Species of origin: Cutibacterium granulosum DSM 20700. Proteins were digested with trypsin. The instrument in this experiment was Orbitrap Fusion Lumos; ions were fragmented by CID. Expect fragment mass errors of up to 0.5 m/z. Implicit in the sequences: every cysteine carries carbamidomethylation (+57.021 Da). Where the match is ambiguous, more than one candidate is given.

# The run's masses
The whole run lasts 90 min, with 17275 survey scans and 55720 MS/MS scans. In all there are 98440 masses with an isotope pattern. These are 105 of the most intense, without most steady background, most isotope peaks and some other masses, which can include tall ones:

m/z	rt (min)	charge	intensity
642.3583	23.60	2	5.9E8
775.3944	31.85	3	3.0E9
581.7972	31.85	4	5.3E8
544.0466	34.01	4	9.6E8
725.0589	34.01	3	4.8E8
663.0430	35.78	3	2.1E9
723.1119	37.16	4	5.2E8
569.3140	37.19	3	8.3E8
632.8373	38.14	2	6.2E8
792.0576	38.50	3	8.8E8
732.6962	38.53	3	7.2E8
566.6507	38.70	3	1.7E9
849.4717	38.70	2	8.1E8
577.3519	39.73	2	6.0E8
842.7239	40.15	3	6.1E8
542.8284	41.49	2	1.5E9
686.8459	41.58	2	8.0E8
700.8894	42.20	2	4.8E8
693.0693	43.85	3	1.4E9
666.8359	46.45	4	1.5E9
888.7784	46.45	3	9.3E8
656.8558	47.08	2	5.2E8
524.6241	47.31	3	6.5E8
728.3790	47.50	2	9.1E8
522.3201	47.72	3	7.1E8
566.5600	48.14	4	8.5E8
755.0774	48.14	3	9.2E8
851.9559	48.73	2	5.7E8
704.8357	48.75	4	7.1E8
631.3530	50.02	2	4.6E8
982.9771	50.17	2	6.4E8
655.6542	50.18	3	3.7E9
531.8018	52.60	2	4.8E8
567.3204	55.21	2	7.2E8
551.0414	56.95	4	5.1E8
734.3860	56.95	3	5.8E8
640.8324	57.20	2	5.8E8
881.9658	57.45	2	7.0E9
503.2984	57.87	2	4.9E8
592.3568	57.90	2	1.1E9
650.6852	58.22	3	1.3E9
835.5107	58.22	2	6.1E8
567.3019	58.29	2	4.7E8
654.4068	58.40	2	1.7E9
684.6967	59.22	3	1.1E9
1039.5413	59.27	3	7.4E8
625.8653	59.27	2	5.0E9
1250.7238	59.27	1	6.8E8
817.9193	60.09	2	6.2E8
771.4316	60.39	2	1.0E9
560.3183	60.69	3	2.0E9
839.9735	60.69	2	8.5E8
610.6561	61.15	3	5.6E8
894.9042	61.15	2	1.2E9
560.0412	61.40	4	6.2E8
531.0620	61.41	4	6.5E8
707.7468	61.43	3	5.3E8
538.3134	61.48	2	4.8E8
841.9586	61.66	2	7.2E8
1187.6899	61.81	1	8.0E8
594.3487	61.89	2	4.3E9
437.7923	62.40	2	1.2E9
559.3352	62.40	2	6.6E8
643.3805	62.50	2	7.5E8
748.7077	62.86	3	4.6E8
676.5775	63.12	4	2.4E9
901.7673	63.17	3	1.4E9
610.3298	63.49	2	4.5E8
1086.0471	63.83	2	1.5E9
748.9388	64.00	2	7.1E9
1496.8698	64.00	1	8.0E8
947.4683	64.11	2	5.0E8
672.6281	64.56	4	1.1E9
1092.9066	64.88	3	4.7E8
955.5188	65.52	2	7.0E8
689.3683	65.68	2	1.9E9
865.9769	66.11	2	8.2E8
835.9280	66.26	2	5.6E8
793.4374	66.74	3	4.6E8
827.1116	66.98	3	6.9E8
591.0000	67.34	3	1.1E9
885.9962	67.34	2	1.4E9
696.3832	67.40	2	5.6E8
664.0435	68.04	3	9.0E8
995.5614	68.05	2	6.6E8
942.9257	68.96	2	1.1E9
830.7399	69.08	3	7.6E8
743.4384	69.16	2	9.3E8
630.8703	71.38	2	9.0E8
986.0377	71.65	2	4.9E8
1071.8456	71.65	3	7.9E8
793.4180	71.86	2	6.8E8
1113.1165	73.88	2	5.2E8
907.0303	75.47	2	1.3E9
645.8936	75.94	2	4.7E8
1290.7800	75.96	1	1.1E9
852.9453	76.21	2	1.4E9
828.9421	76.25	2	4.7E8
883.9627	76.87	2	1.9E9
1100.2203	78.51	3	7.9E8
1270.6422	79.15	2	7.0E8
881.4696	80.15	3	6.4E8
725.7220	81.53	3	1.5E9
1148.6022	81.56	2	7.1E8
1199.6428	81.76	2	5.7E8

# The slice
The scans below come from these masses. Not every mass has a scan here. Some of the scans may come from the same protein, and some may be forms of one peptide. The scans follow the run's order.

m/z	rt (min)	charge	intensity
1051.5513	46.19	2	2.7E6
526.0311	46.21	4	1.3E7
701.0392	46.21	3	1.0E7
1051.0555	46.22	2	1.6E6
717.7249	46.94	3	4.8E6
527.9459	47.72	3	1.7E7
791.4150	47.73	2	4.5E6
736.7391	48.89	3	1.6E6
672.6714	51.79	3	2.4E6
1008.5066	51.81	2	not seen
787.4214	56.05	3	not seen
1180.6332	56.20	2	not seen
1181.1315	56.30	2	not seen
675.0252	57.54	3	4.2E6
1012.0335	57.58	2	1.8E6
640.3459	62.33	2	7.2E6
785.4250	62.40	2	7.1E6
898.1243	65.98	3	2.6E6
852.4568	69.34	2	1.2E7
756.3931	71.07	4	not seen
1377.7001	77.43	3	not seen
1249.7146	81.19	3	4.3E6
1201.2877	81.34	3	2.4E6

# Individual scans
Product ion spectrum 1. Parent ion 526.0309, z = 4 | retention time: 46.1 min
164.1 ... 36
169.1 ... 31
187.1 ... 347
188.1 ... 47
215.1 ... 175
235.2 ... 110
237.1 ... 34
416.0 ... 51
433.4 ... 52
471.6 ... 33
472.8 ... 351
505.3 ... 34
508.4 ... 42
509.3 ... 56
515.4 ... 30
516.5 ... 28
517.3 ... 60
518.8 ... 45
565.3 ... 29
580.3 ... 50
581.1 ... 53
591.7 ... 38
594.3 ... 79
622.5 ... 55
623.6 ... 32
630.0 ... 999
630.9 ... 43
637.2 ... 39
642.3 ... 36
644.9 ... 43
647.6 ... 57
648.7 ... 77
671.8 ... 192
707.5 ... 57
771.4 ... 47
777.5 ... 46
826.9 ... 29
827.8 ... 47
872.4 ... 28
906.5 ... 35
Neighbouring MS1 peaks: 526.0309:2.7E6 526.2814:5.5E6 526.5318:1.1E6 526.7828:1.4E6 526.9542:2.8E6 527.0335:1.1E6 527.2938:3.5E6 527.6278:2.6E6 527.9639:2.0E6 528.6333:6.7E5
Proposed peptides: {"DVPHVVSAHSLEPFRPWK": "90%"}
Peak annotations:
187.1	a2
215.1	b2
515.4	b10++
580.3	y9++
630.0	y16+++
826.9	y14++

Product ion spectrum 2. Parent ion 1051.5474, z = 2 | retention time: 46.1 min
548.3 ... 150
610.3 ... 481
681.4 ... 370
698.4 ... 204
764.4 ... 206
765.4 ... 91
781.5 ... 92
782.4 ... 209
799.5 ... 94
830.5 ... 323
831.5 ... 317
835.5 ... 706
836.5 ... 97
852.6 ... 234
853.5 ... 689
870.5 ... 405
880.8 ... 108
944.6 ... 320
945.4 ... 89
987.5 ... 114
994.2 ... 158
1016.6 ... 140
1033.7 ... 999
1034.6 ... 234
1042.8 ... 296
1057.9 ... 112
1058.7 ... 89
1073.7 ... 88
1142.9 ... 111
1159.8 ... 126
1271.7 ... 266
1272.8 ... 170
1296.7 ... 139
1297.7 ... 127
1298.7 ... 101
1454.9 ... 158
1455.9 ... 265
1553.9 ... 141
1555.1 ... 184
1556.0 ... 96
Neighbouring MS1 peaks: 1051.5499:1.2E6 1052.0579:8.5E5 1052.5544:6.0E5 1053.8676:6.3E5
Proposed peptides: no reliable match

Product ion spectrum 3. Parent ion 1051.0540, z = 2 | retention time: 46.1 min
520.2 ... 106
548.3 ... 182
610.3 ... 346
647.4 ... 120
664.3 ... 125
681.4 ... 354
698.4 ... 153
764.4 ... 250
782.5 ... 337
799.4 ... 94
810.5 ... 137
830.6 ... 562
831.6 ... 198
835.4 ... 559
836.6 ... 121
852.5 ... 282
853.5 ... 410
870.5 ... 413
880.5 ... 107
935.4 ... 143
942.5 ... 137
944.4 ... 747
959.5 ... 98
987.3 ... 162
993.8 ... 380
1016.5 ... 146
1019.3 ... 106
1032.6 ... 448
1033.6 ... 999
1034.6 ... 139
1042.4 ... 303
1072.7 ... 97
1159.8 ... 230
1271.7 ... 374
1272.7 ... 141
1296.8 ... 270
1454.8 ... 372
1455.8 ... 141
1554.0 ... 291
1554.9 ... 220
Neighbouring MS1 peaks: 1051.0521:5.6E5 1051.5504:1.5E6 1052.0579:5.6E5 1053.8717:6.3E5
Proposed peptides: {"DVPHVVSAHSLEPFRPWK": "99%"}
Peak annotations:
548.3	b5
647.4	b6
830.6	y6
831.6	y6 M+1
942.5	b9
944.4	y16++
959.5	y7
993.8	y17++
1042.4	p-H2O++
1072.7	y8
1159.8	y9
1271.7	b12
1272.7	b12 M+1
1296.8	y10
1454.8	y12
1455.8	y12 M+1
1554.0	y13
1554.9	y13 M+1

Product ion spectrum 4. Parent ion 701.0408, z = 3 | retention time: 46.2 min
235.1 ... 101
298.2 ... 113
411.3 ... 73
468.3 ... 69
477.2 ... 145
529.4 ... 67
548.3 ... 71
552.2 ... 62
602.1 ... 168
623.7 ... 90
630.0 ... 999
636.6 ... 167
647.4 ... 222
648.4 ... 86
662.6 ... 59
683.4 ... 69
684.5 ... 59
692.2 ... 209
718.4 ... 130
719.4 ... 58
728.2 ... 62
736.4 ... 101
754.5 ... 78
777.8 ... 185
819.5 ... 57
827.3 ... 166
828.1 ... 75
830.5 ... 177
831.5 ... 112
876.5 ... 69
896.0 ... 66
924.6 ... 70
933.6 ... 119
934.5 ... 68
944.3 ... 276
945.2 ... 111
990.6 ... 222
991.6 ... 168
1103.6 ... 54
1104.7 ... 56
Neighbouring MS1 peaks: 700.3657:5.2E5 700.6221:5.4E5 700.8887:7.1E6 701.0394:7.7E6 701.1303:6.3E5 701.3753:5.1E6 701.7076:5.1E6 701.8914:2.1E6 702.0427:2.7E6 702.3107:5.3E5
Same neutral mass as scan 3, at another charge and at about the same time. The peaks in common include that scan's b5, b6, y6 and y16++.
Proposed peptides: {"DVPHVVSAHSLEPFRPWK": "90%"}
Peak annotations:
548.3	b5
630.0	y16+++
636.6	b12++
647.4	b6
648.4	b6 M+1
728.2	y12++
777.8	y13++
827.3	y14++
830.5	y6
831.5	y6 M+1
924.6	b9-H2O
944.3	y16++

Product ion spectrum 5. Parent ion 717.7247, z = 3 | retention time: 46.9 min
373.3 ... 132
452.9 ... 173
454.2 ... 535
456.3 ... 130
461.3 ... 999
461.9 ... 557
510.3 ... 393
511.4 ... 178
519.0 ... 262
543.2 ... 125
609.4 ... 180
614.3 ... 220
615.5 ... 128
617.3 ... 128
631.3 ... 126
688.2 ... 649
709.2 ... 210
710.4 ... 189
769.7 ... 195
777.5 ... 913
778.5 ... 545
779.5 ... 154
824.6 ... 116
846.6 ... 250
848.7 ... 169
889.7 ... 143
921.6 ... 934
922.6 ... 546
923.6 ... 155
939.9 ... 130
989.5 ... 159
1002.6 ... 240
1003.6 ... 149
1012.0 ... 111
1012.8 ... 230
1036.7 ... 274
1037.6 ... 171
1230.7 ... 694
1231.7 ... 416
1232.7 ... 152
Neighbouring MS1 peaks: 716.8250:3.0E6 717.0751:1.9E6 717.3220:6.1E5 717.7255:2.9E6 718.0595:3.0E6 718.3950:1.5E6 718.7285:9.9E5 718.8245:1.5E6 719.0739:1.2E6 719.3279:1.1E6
Proposed peptides: {"KDVLSAYPQLDPNTVHVVR": "99%"}
Peak annotations:
373.3	y3
456.3	b4
461.3	y8++
510.3	y4
511.4	y4 M+1
519.0	y9++
543.2	b5
609.4	y5
614.3	b6
688.2	y12++
710.4	y6
769.7	y13++
777.5	b7
778.5	b7 M+1
824.6	y7
848.7	y15++
921.6	y8
922.6	y8 M+1
939.9	b17++
1002.6	b9
1003.6	b9 M+1
1012.0	y18++
1036.7	y9
1037.6	y9 M+1
1230.7	b11
1231.7	b11 M+1

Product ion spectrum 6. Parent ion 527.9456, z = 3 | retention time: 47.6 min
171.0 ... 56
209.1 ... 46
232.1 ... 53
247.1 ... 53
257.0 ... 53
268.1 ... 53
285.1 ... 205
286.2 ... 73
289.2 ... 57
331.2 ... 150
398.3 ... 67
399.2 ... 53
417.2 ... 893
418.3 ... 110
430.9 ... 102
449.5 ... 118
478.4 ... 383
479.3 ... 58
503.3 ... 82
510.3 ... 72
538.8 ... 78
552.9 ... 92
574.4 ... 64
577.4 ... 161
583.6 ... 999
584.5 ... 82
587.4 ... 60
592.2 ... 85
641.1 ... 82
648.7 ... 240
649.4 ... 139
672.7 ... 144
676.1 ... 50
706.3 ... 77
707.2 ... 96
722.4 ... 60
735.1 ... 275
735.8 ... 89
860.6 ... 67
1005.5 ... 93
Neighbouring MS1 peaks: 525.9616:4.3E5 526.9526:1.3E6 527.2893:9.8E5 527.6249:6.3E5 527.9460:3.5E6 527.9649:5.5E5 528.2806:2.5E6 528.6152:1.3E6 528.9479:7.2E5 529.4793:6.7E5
Proposed peptides: {"IGMDPHAPSVVFVGR": "99%"}
Peak annotations:
171.0	b2
209.1	b4++
232.1	y2
285.1	b3-NH3
289.2	y5++
331.2	y3
417.2	b4
418.3	b4 M+1
430.9	y8++
478.4	y4
479.3	y4 M+1
503.3	b10++
552.9	b11++
574.4	y11-H2O++
577.4	y5
583.6	y11++
641.1	y12++
676.1	b13++
706.3	y13++
722.4	b7
735.1	y14++
860.6	y8
1005.5	b10

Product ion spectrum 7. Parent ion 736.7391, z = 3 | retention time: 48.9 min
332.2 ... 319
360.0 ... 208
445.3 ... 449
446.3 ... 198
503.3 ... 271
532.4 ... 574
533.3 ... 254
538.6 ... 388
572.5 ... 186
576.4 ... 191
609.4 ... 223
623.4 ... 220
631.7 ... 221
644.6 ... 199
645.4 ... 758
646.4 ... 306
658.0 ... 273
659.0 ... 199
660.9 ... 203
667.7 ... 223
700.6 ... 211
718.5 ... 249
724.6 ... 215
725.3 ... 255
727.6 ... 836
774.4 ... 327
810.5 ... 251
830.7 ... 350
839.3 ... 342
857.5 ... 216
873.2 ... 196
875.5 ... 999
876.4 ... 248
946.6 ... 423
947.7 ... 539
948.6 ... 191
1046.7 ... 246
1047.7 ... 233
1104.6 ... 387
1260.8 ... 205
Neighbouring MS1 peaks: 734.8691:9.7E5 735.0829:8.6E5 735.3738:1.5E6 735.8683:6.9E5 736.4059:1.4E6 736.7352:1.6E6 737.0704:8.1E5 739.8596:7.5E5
Proposed peptides: {"ILMHQPLGGVGGTATEISINAK at M+1": "90%"}
Peak annotations:
332.2	y3
445.3	y4
532.4	y5
533.3	y5 M+1
623.4	b5
631.7	b13++
645.4	y6
646.4	y6 M+1
658.0	b14-H2O++
774.4	y7
873.2	b18-H2O++
875.5	y8
876.4	y8 M+1
946.6	y9
947.7	b9
948.6	b9 M+1
1046.7	b10
1104.6	y11
1260.8	y13

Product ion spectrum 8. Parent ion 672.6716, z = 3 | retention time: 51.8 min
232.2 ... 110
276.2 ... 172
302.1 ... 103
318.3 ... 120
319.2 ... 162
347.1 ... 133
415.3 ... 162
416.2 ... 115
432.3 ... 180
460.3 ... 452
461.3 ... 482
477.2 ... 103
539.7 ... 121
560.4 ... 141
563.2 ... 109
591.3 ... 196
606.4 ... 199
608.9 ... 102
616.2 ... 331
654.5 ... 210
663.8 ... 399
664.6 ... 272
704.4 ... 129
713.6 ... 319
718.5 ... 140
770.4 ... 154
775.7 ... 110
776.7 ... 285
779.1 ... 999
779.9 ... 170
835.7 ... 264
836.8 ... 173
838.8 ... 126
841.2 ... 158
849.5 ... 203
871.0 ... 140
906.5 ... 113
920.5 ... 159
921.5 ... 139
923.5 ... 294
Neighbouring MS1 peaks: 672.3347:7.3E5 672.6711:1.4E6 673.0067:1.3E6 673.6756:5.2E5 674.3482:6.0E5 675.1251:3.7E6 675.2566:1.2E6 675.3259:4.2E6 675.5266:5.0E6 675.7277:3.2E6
Proposed peptides: {"FGAALMVDDAHGLGTVGATGR": "99%"}
Peak annotations:
232.2	y2
276.2	b3
319.2	a4
347.1	b4
432.3	a5
460.3	b5
461.3	y5
560.4	y6
591.3	b6
606.4	y13++
663.8	y14++
713.6	y15++
718.5	y8
779.1	y16++
835.7	y17++
871.0	y18++
906.5	y19++
920.5	b9

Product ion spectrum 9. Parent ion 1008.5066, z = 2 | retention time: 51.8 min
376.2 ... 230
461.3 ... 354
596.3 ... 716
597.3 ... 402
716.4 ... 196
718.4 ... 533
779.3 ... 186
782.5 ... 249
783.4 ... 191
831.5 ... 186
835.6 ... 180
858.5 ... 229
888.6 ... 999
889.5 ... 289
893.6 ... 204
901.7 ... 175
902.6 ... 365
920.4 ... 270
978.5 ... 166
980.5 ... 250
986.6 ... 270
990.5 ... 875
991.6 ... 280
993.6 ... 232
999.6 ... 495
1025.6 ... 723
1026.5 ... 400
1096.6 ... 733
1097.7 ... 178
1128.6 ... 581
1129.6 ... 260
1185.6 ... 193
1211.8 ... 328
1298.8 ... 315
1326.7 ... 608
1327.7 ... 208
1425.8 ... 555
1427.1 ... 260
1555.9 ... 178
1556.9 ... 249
Same neutral mass as scan 8, in a different charge state and at about the same time. Shared peaks include scan 8's b9, y5, y8 and y17++.
Proposed peptides: {"FGAALMVDDAHGLGTVGATGR": "99%"}
Peak annotations:
461.3	y5
718.4	y8
831.5	y9
835.6	y17++
888.6	y10
889.5	y10 M+1
902.6	b9-H2O
920.4	b9
991.6	b10
999.6	p-H2O++
1025.6	y11
1026.5	y11 M+1
1096.6	y12
1097.7	y12 M+1
1128.6	b11
1129.6	b11 M+1
1185.6	b12
1211.8	y13
1298.8	b13
1326.7	y14
1327.7	y14 M+1
1425.8	y15
1555.9	b16
1556.9	y16

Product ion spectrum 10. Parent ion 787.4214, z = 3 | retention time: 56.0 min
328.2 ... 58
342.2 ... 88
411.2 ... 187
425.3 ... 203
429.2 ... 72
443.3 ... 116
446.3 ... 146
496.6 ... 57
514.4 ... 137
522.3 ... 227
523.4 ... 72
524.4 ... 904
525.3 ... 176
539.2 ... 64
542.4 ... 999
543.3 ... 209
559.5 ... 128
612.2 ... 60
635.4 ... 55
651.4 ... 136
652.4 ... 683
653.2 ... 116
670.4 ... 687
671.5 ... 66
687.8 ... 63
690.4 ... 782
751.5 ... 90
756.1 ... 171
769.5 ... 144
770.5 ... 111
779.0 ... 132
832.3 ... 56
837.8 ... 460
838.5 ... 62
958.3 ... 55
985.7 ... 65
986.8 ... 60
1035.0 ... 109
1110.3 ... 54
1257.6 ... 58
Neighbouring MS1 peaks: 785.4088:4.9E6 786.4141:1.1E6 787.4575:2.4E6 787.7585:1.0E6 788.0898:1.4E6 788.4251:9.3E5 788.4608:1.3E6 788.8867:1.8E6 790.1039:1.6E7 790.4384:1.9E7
Proposed peptides: {"EYPPSIYGGAGVHVAQLVPHLR": "90%"}
Peak annotations:
425.3	y3
522.3	y4
523.4	y4 M+1
635.4	y11++
690.4	y20+++
756.1	y15++
832.3	b7-H2O
837.8	y16++
1035.0	y20++

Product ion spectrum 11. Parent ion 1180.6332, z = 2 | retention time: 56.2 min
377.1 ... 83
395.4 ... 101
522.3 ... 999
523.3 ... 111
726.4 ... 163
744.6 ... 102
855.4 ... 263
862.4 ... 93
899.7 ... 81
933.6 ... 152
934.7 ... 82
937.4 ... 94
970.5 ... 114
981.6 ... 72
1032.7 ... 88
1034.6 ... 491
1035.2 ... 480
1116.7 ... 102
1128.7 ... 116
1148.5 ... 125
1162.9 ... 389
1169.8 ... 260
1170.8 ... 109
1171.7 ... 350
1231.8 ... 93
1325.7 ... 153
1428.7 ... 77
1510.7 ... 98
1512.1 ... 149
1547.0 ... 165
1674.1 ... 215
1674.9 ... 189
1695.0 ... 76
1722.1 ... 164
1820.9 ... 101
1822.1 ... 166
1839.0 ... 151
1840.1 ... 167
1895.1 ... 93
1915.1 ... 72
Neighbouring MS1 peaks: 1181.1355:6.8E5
Proposed peptides: {"EYPPSIYGGAGVHVAQLVPHLR": "90%"}
Peak annotations:
522.3	y4
523.3	y4 M+1
862.4	y7
933.6	y8
934.7	y8 M+1
937.4	y18++
1032.7	y9
1034.6	y20++
1169.8	y10
1170.8	y10 M+1
1171.7	p-H2O++
1325.7	y12
1510.7	y15
1674.1	y16
1674.9	y16 M+1
1820.9	b18-H2O
1822.1	b18-NH3
1839.0	b18
1840.1	b18 M+1

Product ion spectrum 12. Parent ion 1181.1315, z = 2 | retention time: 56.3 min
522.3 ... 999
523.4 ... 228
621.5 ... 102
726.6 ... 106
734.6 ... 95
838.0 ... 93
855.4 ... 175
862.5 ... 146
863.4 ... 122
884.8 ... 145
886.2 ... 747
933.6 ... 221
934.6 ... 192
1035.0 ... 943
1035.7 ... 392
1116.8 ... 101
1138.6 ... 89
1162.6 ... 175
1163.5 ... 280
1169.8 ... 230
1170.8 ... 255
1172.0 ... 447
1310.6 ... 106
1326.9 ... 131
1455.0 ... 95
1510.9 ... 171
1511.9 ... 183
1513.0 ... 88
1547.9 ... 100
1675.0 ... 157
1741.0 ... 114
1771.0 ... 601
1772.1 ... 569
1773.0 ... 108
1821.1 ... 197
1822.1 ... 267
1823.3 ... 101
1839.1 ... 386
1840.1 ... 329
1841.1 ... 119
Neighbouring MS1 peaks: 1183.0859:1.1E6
Relative to scan 10, this peptide measures about 1.01 Da heavier. Shared peaks include that scan's y4, y16++ and y20++.
Proposed peptides: {"EYPPSIYGGAGVHVAQ(deam)LVPHLR": "90%"}
Peak annotations:
522.3	y4
523.4	y4 M+1
621.5	y5
734.6	y6
838.0	y16++
934.6	y8
1035.0	y20++
1116.8	y21++
1170.8	y10
1172.0	p-H2O++
1310.6	b13-H2O
1326.9	y12
1455.0	y14
1511.9	y15
1513.0	y15 M+1
1675.0	y16
1741.0	b17
1771.0	y17-NH3
1772.1	y17-NH3 M+1

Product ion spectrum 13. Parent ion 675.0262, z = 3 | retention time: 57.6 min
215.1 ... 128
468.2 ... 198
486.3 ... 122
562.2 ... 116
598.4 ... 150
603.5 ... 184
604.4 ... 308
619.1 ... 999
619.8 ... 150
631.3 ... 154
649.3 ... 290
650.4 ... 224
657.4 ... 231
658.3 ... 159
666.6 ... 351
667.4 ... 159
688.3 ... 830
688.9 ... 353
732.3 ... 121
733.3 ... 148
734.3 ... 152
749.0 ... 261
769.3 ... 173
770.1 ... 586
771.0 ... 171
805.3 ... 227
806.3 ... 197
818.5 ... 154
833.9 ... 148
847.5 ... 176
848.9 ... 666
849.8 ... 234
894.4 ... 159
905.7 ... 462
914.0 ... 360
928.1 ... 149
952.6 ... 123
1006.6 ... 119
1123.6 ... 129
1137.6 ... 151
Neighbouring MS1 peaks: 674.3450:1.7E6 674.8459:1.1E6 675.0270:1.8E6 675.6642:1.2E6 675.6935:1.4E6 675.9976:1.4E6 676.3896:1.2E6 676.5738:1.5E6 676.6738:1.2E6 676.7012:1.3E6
Relative to scan 5, the neutral mass is about 128.10 Da lighter. The peaks in common include that scan's y12++, y13++ and y15++. Moved by the same mass: that scan's b6 to 486.3 (b5 here), b7 to 649.3 (b6 here).
Proposed peptides: {"DVLSAYPQLDPNTVHVVR": "90%"}
Peak annotations:
215.1	b2
468.2	b5-H2O
486.3	b5
649.3	b6
657.4	b12++
688.3	y12++
769.3	y13++
805.3	y14++
848.9	y15++

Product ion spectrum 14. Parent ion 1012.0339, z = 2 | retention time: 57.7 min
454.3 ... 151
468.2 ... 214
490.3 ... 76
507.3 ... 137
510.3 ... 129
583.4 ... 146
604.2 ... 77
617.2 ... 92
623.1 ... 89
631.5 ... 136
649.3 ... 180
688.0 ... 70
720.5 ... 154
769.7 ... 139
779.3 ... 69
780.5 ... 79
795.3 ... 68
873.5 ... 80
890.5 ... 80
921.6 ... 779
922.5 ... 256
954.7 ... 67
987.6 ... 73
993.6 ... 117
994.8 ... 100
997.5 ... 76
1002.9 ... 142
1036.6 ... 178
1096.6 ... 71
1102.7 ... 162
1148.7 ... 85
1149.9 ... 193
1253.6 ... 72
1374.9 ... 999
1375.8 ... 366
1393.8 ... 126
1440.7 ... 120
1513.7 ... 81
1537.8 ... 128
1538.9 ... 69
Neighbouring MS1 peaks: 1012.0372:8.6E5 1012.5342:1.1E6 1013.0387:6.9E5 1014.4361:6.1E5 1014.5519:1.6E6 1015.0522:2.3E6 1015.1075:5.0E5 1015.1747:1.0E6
Same neutral mass as scan 13, in a different charge state and at about the same time. Shared peaks include scan 13's b6, y12++ and y13++.
Proposed peptides: {"DVLSAYPQLDPNTVHVVR": "90%"}
Peak annotations:
468.2	b5-H2O
510.3	y4
631.5	b6-H2O
649.3	b6
688.0	y12++
769.7	y13++
921.6	y8
922.5	y8 M+1
954.7	y17++
987.6	b9
1002.9	p-H2O++
1036.6	y9
1102.7	b10
1374.9	y12
1375.8	y12 M+1
1513.7	b14
1537.8	y13
1538.9	y13 M+1

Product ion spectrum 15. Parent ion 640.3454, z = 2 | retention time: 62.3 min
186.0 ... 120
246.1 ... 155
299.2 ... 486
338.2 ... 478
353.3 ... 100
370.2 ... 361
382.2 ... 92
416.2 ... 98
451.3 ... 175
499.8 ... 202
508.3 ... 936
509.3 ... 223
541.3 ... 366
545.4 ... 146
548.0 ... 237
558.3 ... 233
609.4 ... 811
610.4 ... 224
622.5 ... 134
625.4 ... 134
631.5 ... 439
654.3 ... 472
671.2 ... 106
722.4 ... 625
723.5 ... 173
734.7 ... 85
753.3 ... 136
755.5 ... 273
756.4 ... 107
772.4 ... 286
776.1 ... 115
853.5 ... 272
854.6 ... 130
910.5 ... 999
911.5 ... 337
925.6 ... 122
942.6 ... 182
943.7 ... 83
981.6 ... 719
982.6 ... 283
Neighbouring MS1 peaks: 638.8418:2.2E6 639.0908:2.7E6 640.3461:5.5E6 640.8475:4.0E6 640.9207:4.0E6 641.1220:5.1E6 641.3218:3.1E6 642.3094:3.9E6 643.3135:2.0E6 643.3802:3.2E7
Proposed peptides: {"ANLAGMLTGIYR": "99%"}
Peak annotations:
186.0	b2
299.2	b3
338.2	y2
353.3	b4-NH3
370.2	b4
451.3	y3
508.3	y4
509.3	y4 M+1
541.3	b6-NH3
548.0	y10++
558.3	b6
609.4	y5
610.4	y5 M+1
631.5	p-H2O++
654.3	b7-NH3
722.4	y6
723.5	y6 M+1
755.5	b8-NH3
756.4	b8-NH3 M+1
772.4	b8
853.5	y7
854.6	y7 M+1
910.5	y8
911.5	y8 M+1
925.6	b10-NH3
942.6	b10
943.7	b10 M+1
981.6	y9
982.6	y9 M+1

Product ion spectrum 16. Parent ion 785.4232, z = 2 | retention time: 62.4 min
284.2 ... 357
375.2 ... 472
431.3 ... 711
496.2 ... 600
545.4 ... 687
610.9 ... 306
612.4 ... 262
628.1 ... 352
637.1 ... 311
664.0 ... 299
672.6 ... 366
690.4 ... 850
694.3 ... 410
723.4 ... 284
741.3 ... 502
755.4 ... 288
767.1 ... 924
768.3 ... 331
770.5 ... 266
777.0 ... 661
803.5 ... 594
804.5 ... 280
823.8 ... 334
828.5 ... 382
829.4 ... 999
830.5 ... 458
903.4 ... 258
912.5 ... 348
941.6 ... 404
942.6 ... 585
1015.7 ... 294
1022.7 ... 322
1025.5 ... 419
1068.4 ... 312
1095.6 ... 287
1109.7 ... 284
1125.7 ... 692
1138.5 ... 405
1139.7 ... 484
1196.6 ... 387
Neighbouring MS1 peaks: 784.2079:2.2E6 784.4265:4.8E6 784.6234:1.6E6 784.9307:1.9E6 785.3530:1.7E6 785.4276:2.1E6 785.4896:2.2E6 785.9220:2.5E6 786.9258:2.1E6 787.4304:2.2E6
Proposed peptides: {"ILFSSSNYLGLAER": "85%"}
Peak annotations:
375.2	y3
545.4	y5
672.6	y12++
912.5	b8
1022.7	y9
1025.5	b9
1109.7	y10
1196.6	y11

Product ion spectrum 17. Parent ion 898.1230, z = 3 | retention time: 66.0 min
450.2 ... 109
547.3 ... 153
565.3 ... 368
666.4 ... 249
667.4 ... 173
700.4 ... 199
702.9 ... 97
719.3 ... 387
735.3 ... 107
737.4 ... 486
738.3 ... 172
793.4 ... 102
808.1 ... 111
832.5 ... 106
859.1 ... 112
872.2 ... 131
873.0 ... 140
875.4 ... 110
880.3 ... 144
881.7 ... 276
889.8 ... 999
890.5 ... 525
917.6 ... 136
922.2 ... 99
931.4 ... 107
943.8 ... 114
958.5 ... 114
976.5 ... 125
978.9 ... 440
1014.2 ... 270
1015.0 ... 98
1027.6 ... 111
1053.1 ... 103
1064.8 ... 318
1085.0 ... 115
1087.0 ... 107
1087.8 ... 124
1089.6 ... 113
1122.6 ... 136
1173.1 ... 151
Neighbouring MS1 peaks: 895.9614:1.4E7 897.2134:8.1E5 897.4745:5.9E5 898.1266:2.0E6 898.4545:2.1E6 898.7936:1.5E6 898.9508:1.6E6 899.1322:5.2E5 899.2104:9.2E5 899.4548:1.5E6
Proposed peptides: {"AHPDATSHTAAVTAAVLEVLATDTSSR": "90%"}
Peak annotations:
450.2	y4
547.3	y5-H2O
565.3	y5
666.4	y6 or b14++
737.4	y7
738.3	y7 M+1
808.1	b17++ or y16-H2O++
832.5	y8-H2O
922.2	b19++
931.4	y9-H2O
978.9	b20++
1014.2	b21++
1064.8	b22++
1173.1	b24++

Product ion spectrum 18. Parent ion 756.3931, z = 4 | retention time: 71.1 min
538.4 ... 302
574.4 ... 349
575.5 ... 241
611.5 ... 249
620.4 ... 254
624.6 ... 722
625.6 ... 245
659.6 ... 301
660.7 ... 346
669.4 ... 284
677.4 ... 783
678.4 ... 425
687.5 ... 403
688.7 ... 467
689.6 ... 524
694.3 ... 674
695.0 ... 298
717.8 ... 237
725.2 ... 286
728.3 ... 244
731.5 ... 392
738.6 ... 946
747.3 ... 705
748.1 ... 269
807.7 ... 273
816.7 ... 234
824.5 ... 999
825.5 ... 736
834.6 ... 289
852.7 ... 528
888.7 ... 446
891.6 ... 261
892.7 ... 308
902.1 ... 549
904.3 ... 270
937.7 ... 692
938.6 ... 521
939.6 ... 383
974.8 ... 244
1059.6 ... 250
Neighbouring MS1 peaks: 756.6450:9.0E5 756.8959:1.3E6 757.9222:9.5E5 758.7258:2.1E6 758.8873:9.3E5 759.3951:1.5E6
Proposed peptides: {"IAAHGLDMQVLAVDLVEGDAPHVAVYYR": "90%"}
Peak annotations:
660.7	b13++
717.8	b14++
852.7	y15++
888.7	b17++
902.1	y16++
937.7	y17++
974.8	b19++

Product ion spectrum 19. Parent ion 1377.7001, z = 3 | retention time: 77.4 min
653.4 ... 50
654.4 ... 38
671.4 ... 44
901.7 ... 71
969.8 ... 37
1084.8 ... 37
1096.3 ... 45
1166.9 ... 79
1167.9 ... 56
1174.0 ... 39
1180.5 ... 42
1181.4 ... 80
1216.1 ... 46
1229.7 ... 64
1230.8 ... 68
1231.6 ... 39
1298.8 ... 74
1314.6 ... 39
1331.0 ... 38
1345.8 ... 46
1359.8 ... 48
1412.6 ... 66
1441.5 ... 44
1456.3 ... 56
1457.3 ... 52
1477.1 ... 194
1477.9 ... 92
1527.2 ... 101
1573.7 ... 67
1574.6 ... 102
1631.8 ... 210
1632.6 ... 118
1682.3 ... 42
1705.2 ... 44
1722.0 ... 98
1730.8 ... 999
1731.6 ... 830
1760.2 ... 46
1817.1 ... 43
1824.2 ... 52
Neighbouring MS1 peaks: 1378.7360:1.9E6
Proposed peptides: {"LGLNSWPTPIVPVAVGDETASVQ(deam)AAHELGEQGWFVPAMR": "30%", "LGLNSWPTPIVPVAVGDETASVQAAHELGEQ(deam)GWFVPAMR": "15%"}
Peak annotations for the leading candidate:
653.4	b6-H2O
671.4	b6
1456.3	b29++
1477.1	y28++
1527.2	y29++
1574.6	y30-H2O++ or y30-NH3++
1631.8	y31++
1682.3	y32++
1722.0	y33-H2O++
1730.8	y33++
1824.2	y34++

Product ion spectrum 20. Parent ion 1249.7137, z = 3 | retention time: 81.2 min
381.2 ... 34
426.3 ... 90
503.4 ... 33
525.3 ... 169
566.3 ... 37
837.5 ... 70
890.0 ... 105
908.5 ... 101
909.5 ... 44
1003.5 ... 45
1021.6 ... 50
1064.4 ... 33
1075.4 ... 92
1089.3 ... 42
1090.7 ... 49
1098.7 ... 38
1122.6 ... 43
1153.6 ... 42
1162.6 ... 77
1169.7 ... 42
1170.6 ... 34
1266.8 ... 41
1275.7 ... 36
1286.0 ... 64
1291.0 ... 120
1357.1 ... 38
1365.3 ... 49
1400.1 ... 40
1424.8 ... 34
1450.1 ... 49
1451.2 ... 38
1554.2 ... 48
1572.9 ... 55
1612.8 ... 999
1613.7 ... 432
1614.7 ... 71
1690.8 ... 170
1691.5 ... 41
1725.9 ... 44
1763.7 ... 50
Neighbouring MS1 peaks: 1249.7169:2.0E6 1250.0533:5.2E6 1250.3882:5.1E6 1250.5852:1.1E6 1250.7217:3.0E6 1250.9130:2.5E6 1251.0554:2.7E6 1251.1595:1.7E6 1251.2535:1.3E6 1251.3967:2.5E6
Proposed peptides: {"VVVAGVPNLTAFGAQFPTTVRPILEALEEQVVLLR": "90%"}
Peak annotations:
426.3	b5
525.3	b6
890.0	y15++
1003.5	b11-H2O
1021.6	b11
1075.4	y29+++
1098.7	y9
1169.7	y10
1170.6	y10 M+1
1424.8	b15
1450.1	y26++

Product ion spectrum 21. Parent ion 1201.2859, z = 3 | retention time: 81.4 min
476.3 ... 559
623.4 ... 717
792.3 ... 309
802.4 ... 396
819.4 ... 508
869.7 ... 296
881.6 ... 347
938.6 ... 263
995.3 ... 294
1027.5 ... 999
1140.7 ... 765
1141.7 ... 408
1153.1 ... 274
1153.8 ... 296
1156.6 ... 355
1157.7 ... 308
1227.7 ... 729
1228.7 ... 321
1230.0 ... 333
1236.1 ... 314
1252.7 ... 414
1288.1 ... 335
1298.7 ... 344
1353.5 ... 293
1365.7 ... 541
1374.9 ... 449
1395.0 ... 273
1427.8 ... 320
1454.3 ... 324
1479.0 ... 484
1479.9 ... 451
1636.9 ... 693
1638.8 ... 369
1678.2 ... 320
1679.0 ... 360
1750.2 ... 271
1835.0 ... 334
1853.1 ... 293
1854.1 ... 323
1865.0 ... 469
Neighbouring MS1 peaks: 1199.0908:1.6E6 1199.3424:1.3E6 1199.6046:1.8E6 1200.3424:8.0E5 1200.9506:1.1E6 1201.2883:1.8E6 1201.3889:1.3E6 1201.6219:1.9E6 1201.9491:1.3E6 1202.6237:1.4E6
Proposed peptides: {"AALELDPDTQVVLLAGAADTPQIAAEFDAAFTDLK at M+1": "85%"}
Peak annotations:
476.3	y4
623.4	y5
869.7	y16++
1027.5	y9
1153.8	b11
1156.6	y10
1157.7	y10 M+1
1227.7	y11
1228.7	y11 M+1
1252.7	b12
1288.1	b26++
1298.7	y12
1365.7	b13
1454.3	b29++
1479.0	b14
1479.9	b14 M+1
1636.9	y15
1853.1	y17
1854.1	y17 M+1

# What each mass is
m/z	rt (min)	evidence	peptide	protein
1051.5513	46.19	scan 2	no label	-
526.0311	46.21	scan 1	DVPHVVSAHSLEPFRPWK	Glycosyl transferase (U1F9Q9)
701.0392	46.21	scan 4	DVPHVVSAHSLEPFRPWK	Glycosyl transferase (U1F9Q9)
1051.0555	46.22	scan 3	DVPHVVSAHSLEPFRPWK	Glycosyl transferase (U1F9Q9)
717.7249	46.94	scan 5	KDVLSAYPQLDPNTVHVVR	Glycosyl transferase (U1F9Q9)
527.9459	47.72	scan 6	IGMDPHAPSVVFVGR	Glycosyl transferase (U1F9Q9)
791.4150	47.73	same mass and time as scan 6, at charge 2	IGMDPHAPSVVFVGR	Glycosyl transferase (U1F9Q9)
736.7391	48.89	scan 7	ILMHQPLGGVGGTATEISINAK at M+1	clpP
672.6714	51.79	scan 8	FGAALMVDDAHGLGTVGATGR	8-amino-7-oxononanoate synthase (A0A9X5LV45)
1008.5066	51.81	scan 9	FGAALMVDDAHGLGTVGATGR	8-amino-7-oxononanoate synthase (A0A9X5LV45)
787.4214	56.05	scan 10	EYPPSIYGGAGVHVAQLVPHLR	Glycosyl transferase (U1F9Q9)
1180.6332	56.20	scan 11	EYPPSIYGGAGVHVAQLVPHLR	Glycosyl transferase (U1F9Q9)
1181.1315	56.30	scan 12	EYPPSIYGGAGVHVAQ(deam)LVPHLR	Glycosyl transferase (U1F9Q9)
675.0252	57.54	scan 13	DVLSAYPQLDPNTVHVVR	Glycosyl transferase (U1F9Q9)
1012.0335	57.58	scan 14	DVLSAYPQLDPNTVHVVR	Glycosyl transferase (U1F9Q9)
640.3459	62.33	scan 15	ANLAGMLTGIYR	Glycosyl transferase (U1F9Q9)
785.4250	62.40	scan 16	ILFSSSNYLGLAER	8-amino-7-oxononanoate synthase (A0A9X5LV45)
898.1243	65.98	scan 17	AHPDATSHTAAVTAAVLEVLATDTSSR	hrcA
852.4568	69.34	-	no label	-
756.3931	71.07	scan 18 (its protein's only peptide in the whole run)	IAAHGLDMQVLAVDLVEGDAPHVAVYYR	Signal peptidase-like protein (U1GJ36) (rests on one peptide)
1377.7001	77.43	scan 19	LGLNSWPTPIVPVAVGDETASVQ(deam)AAHELGEQGWFVPAMR (only a guess)	8-amino-7-oxononanoate synthase (A0A9X5LV45), if the peptide is right
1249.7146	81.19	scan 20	VVVAGVPNLTAFGAQFPTTVRPILEALEEQVVLLR	hrcA
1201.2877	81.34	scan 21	AALELDPDTQVVLLAGAADTPQIAAEFDAAFTDLK at M+1	Glycosyl transferase (U1F9Q9)

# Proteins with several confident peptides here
- Scans 1, 3, 4, 5, 6, 10, 11, 12, 13, 14, 15 and 21: 7 peptides of Glycosyl transferase (H641_07557, U1F9Q9). These scans cover residues 9-30, 89-118, 152-170, 190-204 and 217-251 of its 398 residues.
- Scans 8, 9 and 16: 2 peptides of 8-amino-7-oxononanoate synthase (L860_00060, A0A9X5LV45). These scans cover residues 43-56 and 201-221 of its 388 residues. Scan 19 may belong here too.
- Scans 17 and 20: 2 peptides of Heat-inducible transcription repressor HrcA (hrcA, U1FGX0). These scans cover residues 202-263 of its 338 residues.